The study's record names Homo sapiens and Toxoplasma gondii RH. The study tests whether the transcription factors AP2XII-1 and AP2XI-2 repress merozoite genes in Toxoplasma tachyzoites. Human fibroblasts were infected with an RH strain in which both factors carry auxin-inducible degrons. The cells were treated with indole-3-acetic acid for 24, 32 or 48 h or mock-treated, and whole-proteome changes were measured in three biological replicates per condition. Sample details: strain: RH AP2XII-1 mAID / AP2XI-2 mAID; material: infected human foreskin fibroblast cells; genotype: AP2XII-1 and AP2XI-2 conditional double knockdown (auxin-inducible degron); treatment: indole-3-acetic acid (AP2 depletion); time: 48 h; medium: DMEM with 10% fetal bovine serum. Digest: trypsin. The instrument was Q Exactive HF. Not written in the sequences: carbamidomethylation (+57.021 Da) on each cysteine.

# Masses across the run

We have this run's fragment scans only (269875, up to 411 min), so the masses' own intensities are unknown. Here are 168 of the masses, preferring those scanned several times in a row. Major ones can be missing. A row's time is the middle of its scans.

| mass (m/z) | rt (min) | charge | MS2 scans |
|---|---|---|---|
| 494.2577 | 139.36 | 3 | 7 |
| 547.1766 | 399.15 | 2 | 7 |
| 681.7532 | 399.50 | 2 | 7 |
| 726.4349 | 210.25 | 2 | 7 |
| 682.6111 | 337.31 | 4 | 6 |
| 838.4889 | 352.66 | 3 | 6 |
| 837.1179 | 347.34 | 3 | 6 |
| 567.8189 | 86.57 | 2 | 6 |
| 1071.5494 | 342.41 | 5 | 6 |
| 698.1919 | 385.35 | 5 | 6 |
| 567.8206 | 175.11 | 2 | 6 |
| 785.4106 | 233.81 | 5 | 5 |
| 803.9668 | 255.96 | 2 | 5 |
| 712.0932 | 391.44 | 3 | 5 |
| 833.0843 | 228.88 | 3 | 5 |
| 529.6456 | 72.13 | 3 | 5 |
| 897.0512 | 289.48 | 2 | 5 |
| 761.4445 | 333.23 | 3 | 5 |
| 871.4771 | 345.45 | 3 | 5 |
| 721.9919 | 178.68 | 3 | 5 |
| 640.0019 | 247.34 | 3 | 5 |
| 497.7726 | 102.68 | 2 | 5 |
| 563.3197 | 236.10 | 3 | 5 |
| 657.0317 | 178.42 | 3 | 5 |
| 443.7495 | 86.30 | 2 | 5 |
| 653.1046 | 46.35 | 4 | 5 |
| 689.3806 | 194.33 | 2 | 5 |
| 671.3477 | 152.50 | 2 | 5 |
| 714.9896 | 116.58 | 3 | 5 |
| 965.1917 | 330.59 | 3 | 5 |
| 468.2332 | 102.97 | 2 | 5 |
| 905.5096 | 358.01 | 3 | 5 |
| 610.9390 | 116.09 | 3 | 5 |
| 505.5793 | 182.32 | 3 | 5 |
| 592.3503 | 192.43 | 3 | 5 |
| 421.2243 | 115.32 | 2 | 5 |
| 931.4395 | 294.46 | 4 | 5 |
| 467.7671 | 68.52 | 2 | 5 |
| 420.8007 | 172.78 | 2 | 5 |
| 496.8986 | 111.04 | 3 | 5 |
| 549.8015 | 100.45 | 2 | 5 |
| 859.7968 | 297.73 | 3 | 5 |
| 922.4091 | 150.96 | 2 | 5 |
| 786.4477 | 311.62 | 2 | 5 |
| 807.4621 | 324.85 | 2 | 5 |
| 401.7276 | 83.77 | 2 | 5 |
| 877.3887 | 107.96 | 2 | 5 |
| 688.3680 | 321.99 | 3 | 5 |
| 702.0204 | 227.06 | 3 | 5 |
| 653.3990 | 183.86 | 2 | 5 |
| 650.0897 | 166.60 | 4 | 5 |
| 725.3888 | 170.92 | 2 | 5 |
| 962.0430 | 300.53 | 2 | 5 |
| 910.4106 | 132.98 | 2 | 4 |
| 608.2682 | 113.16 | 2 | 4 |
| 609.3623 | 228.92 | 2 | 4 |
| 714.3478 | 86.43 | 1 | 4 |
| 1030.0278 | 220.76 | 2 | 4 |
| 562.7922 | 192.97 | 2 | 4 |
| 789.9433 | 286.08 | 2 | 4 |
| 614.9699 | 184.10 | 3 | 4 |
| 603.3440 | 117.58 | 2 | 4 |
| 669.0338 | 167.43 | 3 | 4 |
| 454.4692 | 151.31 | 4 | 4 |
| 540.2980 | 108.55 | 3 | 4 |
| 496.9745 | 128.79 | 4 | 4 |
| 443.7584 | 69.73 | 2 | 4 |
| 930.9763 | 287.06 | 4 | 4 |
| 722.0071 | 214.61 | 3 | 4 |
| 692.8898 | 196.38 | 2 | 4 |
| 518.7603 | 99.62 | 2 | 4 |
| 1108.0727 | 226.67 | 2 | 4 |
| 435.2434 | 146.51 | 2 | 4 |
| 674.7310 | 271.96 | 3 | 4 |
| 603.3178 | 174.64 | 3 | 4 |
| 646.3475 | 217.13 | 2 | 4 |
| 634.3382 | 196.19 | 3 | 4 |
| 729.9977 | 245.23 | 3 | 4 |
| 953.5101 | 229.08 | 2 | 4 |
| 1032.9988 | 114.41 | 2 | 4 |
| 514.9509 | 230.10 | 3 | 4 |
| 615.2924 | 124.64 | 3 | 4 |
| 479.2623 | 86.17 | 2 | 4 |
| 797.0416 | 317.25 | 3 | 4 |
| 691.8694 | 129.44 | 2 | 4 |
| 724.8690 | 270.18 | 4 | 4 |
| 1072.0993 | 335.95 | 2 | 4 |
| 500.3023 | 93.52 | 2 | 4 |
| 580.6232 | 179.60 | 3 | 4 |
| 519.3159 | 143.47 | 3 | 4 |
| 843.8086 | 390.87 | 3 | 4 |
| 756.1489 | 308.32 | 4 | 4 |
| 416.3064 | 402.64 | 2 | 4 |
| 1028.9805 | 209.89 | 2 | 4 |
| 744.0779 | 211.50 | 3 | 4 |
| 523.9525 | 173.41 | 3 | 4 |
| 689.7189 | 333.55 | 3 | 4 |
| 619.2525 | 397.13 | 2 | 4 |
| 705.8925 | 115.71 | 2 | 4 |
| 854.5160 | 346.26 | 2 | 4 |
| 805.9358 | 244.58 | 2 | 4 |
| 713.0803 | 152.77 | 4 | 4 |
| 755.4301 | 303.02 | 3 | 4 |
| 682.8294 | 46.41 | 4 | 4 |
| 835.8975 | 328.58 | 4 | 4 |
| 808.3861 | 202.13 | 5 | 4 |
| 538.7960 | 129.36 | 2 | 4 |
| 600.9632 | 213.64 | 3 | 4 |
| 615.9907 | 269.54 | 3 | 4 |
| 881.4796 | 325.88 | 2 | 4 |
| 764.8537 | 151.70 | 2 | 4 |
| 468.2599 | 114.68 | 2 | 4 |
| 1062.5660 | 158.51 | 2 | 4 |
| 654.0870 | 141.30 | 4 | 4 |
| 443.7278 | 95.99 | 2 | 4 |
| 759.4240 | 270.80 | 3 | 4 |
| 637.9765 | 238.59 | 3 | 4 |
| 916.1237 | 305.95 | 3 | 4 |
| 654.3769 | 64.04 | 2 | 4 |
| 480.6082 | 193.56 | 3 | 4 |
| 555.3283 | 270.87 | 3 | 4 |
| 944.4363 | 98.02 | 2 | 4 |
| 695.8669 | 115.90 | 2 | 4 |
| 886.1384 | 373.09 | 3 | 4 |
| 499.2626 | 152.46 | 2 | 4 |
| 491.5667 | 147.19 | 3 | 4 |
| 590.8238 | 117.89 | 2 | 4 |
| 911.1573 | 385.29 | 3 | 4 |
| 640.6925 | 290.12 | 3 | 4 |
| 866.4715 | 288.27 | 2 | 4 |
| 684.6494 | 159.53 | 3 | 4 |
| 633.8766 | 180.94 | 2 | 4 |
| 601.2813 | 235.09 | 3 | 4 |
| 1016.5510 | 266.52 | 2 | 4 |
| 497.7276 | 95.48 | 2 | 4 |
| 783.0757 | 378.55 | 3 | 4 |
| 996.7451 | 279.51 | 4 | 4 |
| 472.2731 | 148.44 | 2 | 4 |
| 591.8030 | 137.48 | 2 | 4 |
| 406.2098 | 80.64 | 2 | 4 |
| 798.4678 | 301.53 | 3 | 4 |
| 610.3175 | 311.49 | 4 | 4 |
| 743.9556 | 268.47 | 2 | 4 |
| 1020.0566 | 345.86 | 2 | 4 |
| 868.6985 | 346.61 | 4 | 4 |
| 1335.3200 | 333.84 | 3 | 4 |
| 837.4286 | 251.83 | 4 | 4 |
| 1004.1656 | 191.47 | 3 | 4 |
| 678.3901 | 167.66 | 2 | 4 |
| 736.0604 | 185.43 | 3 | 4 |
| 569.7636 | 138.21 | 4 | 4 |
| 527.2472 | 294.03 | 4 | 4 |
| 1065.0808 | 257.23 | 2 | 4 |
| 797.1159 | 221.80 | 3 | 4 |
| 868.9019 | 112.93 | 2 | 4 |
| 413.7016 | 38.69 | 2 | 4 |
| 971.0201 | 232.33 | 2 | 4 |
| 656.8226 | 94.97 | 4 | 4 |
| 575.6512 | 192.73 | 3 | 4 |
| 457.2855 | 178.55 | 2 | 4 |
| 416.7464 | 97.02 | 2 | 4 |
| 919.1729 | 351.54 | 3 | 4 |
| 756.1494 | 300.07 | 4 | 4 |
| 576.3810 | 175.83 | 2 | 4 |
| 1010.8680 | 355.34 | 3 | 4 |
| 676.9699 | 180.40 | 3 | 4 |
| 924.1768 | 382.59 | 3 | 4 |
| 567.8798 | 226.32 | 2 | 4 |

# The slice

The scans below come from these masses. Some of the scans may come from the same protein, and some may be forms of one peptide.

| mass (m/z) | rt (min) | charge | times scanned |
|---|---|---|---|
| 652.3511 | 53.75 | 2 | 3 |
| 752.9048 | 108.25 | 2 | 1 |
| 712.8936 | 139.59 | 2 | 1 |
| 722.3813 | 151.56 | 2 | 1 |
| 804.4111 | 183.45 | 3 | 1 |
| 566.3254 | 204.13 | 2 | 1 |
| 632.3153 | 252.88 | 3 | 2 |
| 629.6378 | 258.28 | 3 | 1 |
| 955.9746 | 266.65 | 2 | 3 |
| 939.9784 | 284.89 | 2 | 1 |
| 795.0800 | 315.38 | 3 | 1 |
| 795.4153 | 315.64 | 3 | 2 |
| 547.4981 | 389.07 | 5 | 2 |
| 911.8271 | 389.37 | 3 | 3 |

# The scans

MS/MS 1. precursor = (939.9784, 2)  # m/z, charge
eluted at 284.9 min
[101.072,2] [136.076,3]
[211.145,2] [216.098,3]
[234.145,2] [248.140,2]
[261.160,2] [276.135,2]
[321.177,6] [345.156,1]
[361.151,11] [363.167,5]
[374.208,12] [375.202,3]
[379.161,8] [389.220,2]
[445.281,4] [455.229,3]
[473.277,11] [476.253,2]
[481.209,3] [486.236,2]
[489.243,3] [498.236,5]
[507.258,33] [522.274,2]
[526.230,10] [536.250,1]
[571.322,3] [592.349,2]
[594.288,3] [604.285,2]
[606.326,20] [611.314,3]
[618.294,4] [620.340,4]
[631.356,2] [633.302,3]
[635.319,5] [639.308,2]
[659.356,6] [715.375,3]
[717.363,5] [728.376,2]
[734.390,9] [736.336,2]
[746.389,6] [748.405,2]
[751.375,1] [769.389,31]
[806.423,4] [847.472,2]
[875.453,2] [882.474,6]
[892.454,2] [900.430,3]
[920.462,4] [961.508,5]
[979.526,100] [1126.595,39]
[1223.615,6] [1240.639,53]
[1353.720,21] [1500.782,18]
Best match: YSQFINFPIYVWSSK
Estimated probability: 0.99
Interpreted peaks:
mz,ion
234.145,y2 +SK
321.177,y3 +S
507.258,y4 +W
606.326,y5 +V
769.389,y6 +Y
882.474,y7 +I
979.526,y8 +P
1126.595,y9 +F
1240.639,y10 +N
1353.720,y11 +I
1500.782,y12 +F
379.161,b3 +YSQ
526.230,b4 +F
639.308,b5 +I
900.430,b7 +NF
489.243,y4-H2O
751.375,y6-H2O
961.508,y8-H2O
1223.615,y10-NH3
361.151,b3-H2O
736.336,b6-NH3
498.236,a4
211.145,int PI
216.098,int SQ
248.140,int QF-CO
261.160,int FI
276.135,int QF
345.156,int SQF-H2O
363.167,int SQF
374.208,int PIY
375.202,int FIN
389.220,int QFI
473.277,int PIYV
476.253,int SQFI
522.274,int FINF
536.250,int YVWS
659.356,int PIYVW
746.389,int PIYVWS
101.072,immonium Q
136.076,immonium Y

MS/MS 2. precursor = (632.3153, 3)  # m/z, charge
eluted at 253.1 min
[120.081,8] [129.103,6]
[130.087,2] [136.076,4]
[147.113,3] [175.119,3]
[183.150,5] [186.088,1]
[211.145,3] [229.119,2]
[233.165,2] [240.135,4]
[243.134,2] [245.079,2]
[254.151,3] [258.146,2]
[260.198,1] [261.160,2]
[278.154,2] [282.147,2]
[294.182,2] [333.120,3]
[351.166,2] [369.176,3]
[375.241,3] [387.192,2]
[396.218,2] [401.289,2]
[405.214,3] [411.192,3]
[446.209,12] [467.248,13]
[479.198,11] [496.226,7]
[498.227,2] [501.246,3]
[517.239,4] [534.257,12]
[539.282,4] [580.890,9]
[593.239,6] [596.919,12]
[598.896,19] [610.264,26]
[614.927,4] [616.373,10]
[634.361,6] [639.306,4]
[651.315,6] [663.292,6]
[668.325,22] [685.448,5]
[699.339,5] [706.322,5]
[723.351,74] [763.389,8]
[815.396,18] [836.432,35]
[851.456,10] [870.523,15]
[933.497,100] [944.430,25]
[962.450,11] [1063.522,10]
Best match: EAVEKEFEPLLNW[+31.9898]MK
Estimated probability: 0.90
Interpreted peaks:
mz,ion
147.113,y1 +K
278.154,y2 +M
496.226,y3 +W[+31.9898]
610.264,y4 +N
723.351,y5 +L
836.432,y6 +L
933.497,y7 +P
467.248,y7²⁺
962.450,b8
129.103,y1-H2O
130.087,y1-NH3
479.198,y3-NH3
593.239,y4-NH3
706.322,y5-NH3
282.147,b3-H2O
411.192,b4-H2O
539.282,b5-H2O
668.325,b6-H2O
815.396,b7-H2O
944.430,b8-H2O
183.150,int PL-CO
211.145,int PL
229.119,int VE
240.135,int EK-H2O
258.146,int EK
333.120,int NW[+31.9898]
405.214,int KEF
534.257,int EKEF
120.081,immonium F

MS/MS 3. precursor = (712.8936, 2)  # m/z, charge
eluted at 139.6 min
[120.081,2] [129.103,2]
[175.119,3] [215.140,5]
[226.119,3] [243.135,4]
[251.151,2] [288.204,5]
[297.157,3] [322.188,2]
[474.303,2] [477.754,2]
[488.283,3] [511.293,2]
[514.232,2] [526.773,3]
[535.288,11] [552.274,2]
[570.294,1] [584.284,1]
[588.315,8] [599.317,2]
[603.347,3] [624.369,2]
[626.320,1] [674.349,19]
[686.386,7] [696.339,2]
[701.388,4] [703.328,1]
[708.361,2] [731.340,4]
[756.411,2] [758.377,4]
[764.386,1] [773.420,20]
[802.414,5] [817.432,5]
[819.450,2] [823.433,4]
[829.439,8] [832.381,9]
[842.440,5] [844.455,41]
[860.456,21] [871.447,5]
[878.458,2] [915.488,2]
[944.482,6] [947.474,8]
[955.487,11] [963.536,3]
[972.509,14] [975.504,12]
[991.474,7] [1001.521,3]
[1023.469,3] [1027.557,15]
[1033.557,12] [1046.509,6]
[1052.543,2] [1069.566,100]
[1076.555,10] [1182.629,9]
Best match: EILPQAVGELAER
Estimated probability: 0.99
Interpreted peaks:
mz,ion
175.119,y1 +R
488.283,y4 +LAE
674.349,y6 +GE
773.420,y7 +V
844.455,y8 +A
972.509,y9 +Q
1069.566,y10 +P
535.288,y10²⁺
243.135,b2 +EI
599.317,y5-H2O
955.487,y9-NH3
477.754,y9-H2O²⁺
1052.543,y10-NH3
526.773,y10-NH3²⁺
1033.557,b10-NH3
215.140,a2
226.119,int PQ
297.157,int PQA
Likely also present: PGIDKLPIEETLEDSPQTR (3+), giving y5 588.315, b6 624.369, y7 832.381, y9 1046.509

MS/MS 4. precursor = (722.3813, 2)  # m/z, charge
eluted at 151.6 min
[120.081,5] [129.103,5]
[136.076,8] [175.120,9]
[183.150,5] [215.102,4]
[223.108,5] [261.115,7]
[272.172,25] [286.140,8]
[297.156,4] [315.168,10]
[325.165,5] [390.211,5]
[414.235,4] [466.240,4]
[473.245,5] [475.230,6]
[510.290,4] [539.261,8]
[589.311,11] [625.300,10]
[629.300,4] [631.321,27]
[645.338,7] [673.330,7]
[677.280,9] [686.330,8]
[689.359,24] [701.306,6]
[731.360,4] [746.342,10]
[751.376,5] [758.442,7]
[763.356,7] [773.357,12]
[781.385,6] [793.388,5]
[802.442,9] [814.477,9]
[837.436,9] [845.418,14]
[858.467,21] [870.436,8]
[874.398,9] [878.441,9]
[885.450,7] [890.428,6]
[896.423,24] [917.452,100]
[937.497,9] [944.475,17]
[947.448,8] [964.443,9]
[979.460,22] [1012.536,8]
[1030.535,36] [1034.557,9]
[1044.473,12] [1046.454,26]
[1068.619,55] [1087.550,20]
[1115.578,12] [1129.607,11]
Best match: NSLVLPFAPDSQR
Estimated probability: 0.90
Interpreted peaks:
mz,ion
175.120,y1 +R
390.211,y3 +SQ
673.330,y6 +APD
917.452,y8 +PF
1030.535,y9 +L
1129.607,y10 +V
315.168,b3 +NSL
414.235,b4 +V
297.156,b3-H2O
510.290,b5-NH3
120.081,immonium F

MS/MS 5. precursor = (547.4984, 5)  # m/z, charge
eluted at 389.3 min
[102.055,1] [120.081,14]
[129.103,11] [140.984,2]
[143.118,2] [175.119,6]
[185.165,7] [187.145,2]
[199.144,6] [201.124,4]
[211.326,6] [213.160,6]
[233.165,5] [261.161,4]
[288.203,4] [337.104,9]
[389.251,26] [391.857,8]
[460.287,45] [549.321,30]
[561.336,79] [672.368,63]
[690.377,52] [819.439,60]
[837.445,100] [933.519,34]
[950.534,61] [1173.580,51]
Best match: IKEDEDDKTVLDLAVVLFETATLR
Estimated probability: 0.90
Interpreted peaks:
mz,ion
175.119,y1 +R
288.203,y2 +L
389.251,y3 +T
460.287,y4 +A
561.336,y5 +T
690.377,y6 +E
837.445,y7 +F
950.534,y8 +L
391.857,b10³⁺
672.368,y6-H2O
819.439,y7-H2O
185.165,int VL-CO
199.144,int VV
201.124,int TV
213.160,int VL
233.165,int LF-CO
261.161,int LF
102.055,immonium E
120.081,immonium F

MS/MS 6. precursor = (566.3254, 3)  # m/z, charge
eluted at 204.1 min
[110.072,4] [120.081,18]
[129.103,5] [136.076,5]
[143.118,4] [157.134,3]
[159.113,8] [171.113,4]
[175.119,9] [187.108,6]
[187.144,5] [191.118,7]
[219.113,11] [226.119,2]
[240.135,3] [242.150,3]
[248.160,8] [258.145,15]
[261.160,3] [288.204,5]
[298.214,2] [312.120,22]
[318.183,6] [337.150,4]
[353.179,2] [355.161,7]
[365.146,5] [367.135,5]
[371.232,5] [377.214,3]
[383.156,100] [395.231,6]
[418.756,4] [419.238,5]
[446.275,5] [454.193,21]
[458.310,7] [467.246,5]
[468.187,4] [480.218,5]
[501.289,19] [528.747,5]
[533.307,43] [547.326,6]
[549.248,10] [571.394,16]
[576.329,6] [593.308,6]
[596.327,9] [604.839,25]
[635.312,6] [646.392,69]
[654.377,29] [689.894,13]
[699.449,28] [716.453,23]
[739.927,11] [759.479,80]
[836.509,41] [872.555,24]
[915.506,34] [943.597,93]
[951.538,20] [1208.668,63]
Best match: FAVAVGSLDHQLGLLR with an M+1 precursor
Estimated probability: 0.99
Interpreted peaks:
mz,ion
175.119,y1 +R
288.204,y2 +L
458.310,y4 +GL
571.394,y5 +L
699.449,y6 +Q
836.509,y7 +H
418.756,y7²⁺
951.538,y8 +D
576.329,y10²⁺ +SL
1208.668,y11 +G
604.839,y11²⁺
654.377,y12²⁺ +V
689.894,y13²⁺ +A
219.113,b2 +FA
318.183,b3 +V
596.327,y11-NH3²⁺
191.118,a2
240.135,int GSL-H2O
242.150,int AVA
258.145,int GSL
110.072,immonium H
120.081,immonium F

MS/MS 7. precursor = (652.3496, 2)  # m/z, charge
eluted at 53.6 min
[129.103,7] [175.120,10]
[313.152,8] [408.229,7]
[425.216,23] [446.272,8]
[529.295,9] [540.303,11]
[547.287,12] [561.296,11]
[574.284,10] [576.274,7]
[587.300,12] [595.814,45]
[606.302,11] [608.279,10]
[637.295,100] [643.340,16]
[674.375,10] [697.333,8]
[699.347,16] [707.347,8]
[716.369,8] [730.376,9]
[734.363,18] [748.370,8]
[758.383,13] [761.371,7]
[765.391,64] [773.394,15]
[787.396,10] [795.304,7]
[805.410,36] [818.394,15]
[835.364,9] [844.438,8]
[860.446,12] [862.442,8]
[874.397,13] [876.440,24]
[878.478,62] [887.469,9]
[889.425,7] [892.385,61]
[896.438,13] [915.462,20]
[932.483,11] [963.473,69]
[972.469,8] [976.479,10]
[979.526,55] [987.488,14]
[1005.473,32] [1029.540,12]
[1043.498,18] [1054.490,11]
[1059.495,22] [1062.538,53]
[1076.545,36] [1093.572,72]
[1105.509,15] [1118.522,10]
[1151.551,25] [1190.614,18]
Best match: QLVSAAQTVCAR
Estimated probability: 0.90
Interpreted peaks:
mz,ion
175.120,y1 +R
606.302,y5
734.363,y6 +Q
805.410,y7 +A
876.440,y8 +A
963.473,y9 +S
1062.538,y10 +V
787.396,y7-H2O
643.340,parent-H2O²⁺
Likely also present: SVIIGCTGGSPEK (2+), giving y6 574.284, y8 835.364, y9 892.385, y10 1005.473

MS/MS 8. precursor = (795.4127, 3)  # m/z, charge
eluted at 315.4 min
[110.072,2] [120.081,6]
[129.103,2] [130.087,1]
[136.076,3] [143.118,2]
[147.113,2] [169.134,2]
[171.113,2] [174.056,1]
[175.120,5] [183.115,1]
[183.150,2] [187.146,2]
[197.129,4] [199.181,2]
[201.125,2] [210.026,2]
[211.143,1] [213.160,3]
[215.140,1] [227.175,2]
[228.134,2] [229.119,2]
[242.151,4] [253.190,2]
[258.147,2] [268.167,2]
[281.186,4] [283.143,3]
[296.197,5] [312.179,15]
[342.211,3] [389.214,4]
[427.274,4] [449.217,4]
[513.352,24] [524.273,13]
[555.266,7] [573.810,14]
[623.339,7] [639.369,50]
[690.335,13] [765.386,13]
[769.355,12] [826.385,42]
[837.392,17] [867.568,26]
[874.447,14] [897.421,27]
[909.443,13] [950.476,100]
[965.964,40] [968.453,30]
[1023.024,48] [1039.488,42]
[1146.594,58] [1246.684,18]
Best match: RGDVFDFLPVVVAAAGVDAGDHR with an M+1 precursor
Estimated probability: 0.99
Interpreted peaks:
mz,ion
175.120,y1 +R
312.179,y2 +H
555.266,y5 +AGD
769.355,y7 +VD
826.385,y8 +G
897.421,y9 +A
449.217,y9²⁺
968.453,y10 +A
1039.488,y11 +A
837.392,b7
950.476,b8 +L
524.273,b9²⁺ +P
1146.594,b10 +V
573.810,b10²⁺
623.339,b11²⁺ +V
143.118,int VA-CO
169.134,int PV-CO
171.113,int VA
183.150,int LP-CO
197.129,int PV
211.143,int LP
228.134,int AGV
242.151,int VAA
296.197,int PVV
110.072,immonium H
120.081,immonium F

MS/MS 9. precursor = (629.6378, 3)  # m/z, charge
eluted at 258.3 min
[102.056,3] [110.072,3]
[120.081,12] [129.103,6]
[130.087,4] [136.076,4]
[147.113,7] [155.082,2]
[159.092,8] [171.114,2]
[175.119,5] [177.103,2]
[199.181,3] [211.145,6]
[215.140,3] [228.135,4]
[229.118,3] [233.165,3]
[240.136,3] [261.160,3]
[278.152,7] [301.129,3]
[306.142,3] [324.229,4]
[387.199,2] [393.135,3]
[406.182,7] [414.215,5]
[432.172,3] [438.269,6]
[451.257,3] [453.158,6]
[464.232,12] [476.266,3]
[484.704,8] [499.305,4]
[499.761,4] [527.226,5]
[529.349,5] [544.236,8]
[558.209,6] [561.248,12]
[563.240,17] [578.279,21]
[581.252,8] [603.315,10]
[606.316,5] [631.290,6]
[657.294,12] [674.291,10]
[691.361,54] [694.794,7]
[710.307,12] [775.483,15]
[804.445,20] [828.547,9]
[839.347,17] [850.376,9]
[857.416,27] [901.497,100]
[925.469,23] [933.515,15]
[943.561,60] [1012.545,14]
Best match: EAVEKEFEPLLNWMK, carrying an aluminium ion in place of three protons (+23.958 Da) at an undetermined site
Estimated probability: 0.90
Interpreted peaks:
mz,ion
147.113,y1 +K
278.152,y2 +M
464.232,y3 +W
578.279,y4 +N
691.361,y5 +L
804.445,y6 +L
901.497,y7 +P
451.257,y7²⁺
453.158,b4
581.252,b5 +K
129.103,y1-H2O
130.087,y1-NH3
561.248,y4-NH3
1012.545,y8-H2O
563.240,b5-H2O
839.347,b7-H2O
484.704,b8-H2O²⁺
102.056,a1
171.114,int AV
211.145,int PL
228.135,int LN
301.129,int NW
324.229,int PLL
414.215,int LNW
432.172,int NWM
438.269,int PLLN
120.081,immonium F
159.092,immonium W

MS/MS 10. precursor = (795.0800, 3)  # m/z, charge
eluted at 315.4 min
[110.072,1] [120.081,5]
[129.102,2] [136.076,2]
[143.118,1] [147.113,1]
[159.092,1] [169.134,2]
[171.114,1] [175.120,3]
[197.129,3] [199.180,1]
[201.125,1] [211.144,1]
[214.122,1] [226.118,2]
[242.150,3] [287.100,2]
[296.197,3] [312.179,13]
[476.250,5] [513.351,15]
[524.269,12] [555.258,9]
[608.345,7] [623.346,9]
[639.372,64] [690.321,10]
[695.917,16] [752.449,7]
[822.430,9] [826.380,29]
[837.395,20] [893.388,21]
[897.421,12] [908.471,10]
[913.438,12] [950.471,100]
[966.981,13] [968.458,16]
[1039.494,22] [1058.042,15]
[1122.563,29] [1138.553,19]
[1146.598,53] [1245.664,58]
Best match: RGDVFDFLPVVVAAAGVDAGDHR
Estimated probability: 0.99
Interpreted peaks:
mz,ion
175.120,y1 +R
312.179,y2 +H
555.258,y5 +AGD
826.380,y8 +GVD
897.421,y9 +A
968.458,y10 +A
1039.494,y11 +A
1138.553,y12 +V
690.321,b6
837.395,b7 +F
950.471,b8 +L
524.269,b9²⁺ +P
1146.598,b10 +V
1245.664,b11 +V
143.118,int VA-CO
169.134,int PV-CO
171.114,int VA
197.129,int PV
211.144,int LP
242.150,int VAA
296.197,int PVV
110.072,immonium H
120.081,immonium F

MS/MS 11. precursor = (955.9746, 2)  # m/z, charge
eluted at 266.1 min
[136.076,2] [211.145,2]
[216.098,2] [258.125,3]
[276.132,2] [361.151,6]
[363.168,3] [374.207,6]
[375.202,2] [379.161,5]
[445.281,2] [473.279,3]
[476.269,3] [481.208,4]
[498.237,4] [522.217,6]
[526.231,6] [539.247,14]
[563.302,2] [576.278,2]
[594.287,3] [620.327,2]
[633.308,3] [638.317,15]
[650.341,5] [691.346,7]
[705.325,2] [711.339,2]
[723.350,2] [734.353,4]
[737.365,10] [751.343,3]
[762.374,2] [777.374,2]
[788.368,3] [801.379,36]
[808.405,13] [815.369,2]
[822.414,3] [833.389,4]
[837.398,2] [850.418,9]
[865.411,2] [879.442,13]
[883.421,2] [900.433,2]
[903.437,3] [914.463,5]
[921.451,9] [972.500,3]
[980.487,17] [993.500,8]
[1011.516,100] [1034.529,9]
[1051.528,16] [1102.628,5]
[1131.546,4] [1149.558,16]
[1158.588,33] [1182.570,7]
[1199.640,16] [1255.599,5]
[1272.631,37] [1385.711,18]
Relative to scan 1, the neutral mass is about 31.99 Da heavier. Shared peaks include that scan's b3, b4 and b7. Moved by the same mass: that scan's y4 to 539.247, y5 to 638.317, y6 to 801.379, y7 to 914.463, y8 to 1011.516.
Best match: YSQFINFPIYVW[+31.9898]SSK
Estimated probability: 0.85
Other possibilities: something unlisted (0.15)
Interpreted peaks:
mz,ion
539.247,y4
638.317,y5 +V
801.379,y6 +Y
914.463,y7 +I
1011.516,y8 +P
1158.588,y9 +F
1272.631,y10 +N
1385.711,y11 +I
379.161,b3 +YSQ
526.231,b4 +F
900.433,b7 +INF
522.217,y4-NH3
993.500,y8-H2O
822.414,y13-NH3²⁺
361.151,b3-H2O
498.237,a4
211.145,int PI
216.098,int SQ
363.168,int SQF
374.207,int PIY
375.202,int FIN
473.279,int PIYV
481.208,int YVW[+31.9898]
691.346,int PIYVW[+31.9898]
136.076,immonium Y

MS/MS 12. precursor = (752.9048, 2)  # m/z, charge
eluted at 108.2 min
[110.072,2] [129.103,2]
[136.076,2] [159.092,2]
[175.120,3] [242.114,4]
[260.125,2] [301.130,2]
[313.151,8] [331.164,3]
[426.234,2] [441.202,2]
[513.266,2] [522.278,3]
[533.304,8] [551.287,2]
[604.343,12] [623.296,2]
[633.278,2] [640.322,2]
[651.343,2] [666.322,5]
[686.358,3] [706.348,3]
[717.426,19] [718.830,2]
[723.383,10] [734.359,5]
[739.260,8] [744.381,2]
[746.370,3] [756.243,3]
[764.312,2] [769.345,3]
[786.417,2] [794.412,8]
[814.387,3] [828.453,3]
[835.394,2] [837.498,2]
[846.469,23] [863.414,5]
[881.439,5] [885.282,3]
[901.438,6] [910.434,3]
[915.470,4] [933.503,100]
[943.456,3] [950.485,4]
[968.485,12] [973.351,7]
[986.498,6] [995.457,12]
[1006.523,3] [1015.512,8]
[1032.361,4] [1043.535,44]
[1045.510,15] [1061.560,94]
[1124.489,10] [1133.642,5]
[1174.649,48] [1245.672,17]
Best match: SATALQSELASSALR
Estimated probability: 0.99
Interpreted peaks:
mz,ion
175.120,y1 +R
533.304,y5
604.343,y6 +A
717.426,y7 +L
846.469,y8 +E
933.503,y9 +S
1061.560,y10 +Q
1174.649,y11 +L
1245.672,y12 +A
260.125,b3 +SAT
331.164,b4 +A
828.453,y8-H2O
522.278,y10-H2O²⁺
242.114,b3-H2O
313.151,b4-H2O
426.234,b5-H2O

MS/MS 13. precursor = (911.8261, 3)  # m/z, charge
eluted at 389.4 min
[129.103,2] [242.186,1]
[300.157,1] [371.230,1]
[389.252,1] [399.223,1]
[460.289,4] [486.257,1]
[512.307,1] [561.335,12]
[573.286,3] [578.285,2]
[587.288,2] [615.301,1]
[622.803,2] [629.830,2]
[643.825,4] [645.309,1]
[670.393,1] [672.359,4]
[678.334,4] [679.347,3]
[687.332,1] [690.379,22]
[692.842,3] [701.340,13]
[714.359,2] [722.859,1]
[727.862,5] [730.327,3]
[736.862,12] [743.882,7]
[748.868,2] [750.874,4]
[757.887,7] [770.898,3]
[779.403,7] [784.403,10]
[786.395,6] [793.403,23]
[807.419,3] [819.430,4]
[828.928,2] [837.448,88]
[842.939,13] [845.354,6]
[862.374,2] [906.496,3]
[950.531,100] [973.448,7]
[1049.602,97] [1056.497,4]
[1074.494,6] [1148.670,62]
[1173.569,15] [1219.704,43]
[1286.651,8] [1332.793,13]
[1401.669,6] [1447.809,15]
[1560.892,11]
Same neutral mass as scan 5, in a different charge state and at about the same time. The peaks in common include that scan's y3, y4, y5, y6, y7 and y8.
Best match: IKEDEDDKTVLDLAVVLFETATLR
Estimated probability: 0.99
Interpreted peaks:
mz,ion
389.252,y3 +TLR
460.289,y4 +A
561.335,y5 +T
690.379,y6 +E
837.448,y7 +F
950.531,y8 +L
1049.602,y9 +V
1148.670,y10 +V
1219.704,y11 +A
1332.793,y12 +L
1447.809,y13 +D
1560.892,y14 +L
242.186,b2 +IK
371.230,b3 +E
486.257,b4 +D
615.301,b5 +E
730.327,b6 +D
845.354,b7 +D
973.448,b8 +K
1074.494,b9 +T
1173.569,b10 +V
587.288,b10²⁺
1286.651,b11 +L
643.825,b11²⁺
1401.669,b12 +D
701.340,b12²⁺
757.887,b13²⁺ +L
793.403,b14²⁺ +A
842.939,b15²⁺ +V
819.430,y7-H2O
578.285,b10-H2O²⁺
784.403,b14-H2O²⁺
300.157,int DLA
399.223,int DLAV

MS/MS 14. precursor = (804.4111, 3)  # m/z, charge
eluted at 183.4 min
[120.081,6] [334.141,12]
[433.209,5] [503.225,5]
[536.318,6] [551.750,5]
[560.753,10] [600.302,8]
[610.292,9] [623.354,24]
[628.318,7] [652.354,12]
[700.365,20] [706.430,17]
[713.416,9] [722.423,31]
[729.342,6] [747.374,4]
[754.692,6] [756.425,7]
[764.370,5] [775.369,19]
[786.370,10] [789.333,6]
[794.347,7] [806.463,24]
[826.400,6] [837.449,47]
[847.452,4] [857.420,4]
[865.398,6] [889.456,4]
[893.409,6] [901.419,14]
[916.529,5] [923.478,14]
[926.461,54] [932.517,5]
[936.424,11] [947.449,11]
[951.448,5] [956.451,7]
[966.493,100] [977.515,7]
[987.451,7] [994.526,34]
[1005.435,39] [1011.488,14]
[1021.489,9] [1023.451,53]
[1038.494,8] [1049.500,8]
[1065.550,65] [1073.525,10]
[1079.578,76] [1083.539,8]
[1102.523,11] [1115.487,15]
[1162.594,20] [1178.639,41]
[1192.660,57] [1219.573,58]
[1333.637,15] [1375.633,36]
Best match: AGSQTPHDAASPVLLEDVSVVYR
Estimated probability: 0.99
Interpreted peaks:
mz,ion
536.318,y4
623.354,y5 +S
722.423,y6 +V
837.449,y7 +D
966.493,y8 +E
1079.578,y9 +L
1192.660,y10 +L
794.347,b8
936.424,b10 +AA
1023.451,b11 +S
560.753,b12²⁺ +P
1219.573,b13 +V
610.292,b13²⁺
1005.435,b11-H2O
503.225,b11-H2O²⁺
551.750,b12-H2O²⁺

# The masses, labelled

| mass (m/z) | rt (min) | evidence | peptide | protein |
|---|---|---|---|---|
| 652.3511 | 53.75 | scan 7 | QLVSAAQTVCAR | Uncharacterized protein (B9Q850) |
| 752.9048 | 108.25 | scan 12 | SATALQSELASSALR | Uncharacterized protein (B9Q850) |
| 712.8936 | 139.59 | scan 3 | EILPQAVGELAER | Uncharacterized protein (B9Q850) |
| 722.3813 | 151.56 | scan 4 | NSLVLPFAPDSQR | Uncharacterized protein (B9Q850) |
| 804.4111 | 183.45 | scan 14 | AGSQTPHDAASPVLLEDVSVVYR | Uncharacterized protein (B9Q850) |
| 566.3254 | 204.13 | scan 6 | FAVAVGSLDHQLGLLR with an M+1 precursor | Uncharacterized protein (B9Q850) |
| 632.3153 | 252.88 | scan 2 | EAVEKEFEPLLNW[+31.9898]MK | HSP90B1 |
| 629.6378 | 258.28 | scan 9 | EAVEKEFEPLLNWMK with an aluminium ion in place of three protons (+23.958 Da); the site is not settled | HSP90B1 |
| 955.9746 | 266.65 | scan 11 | YSQFINFPIYVW[+31.9898]SSK | HSP90B1 |
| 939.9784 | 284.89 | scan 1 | YSQFINFPIYVWSSK | HSP90B1 |
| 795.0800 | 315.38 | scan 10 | RGDVFDFLPVVVAAAGVDAGDHR | Uncharacterized protein (B9Q850) |
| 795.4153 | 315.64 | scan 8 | RGDVFDFLPVVVAAAGVDAGDHR with an M+1 precursor | Uncharacterized protein (B9Q850) |
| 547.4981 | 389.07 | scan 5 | IKEDEDDKTVLDLAVVLFETATLR | HSP90B1 |
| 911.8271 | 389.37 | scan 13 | IKEDEDDKTVLDLAVVLFETATLR | HSP90B1 |

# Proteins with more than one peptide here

- Scans 1, 2, 5, 9, 11 and 13: 3 peptides of Endoplasmin (HSP90B1, P14625, Homo sapiens). These scans cover residues 271-285, 609-623 and 701-724 of its 803 residues.
- Scans 3, 4, 6, 7, 8, 10, 12 and 14: 7 peptides of Uncharacterized protein (BN1205_067910, B9Q850, Toxoplasma gondii). These scans cover residues 242-256, 393-415, 517-529, 1278-1290, 1719-1730, 1766-1788 and 1903-1918 of its 2068 residues.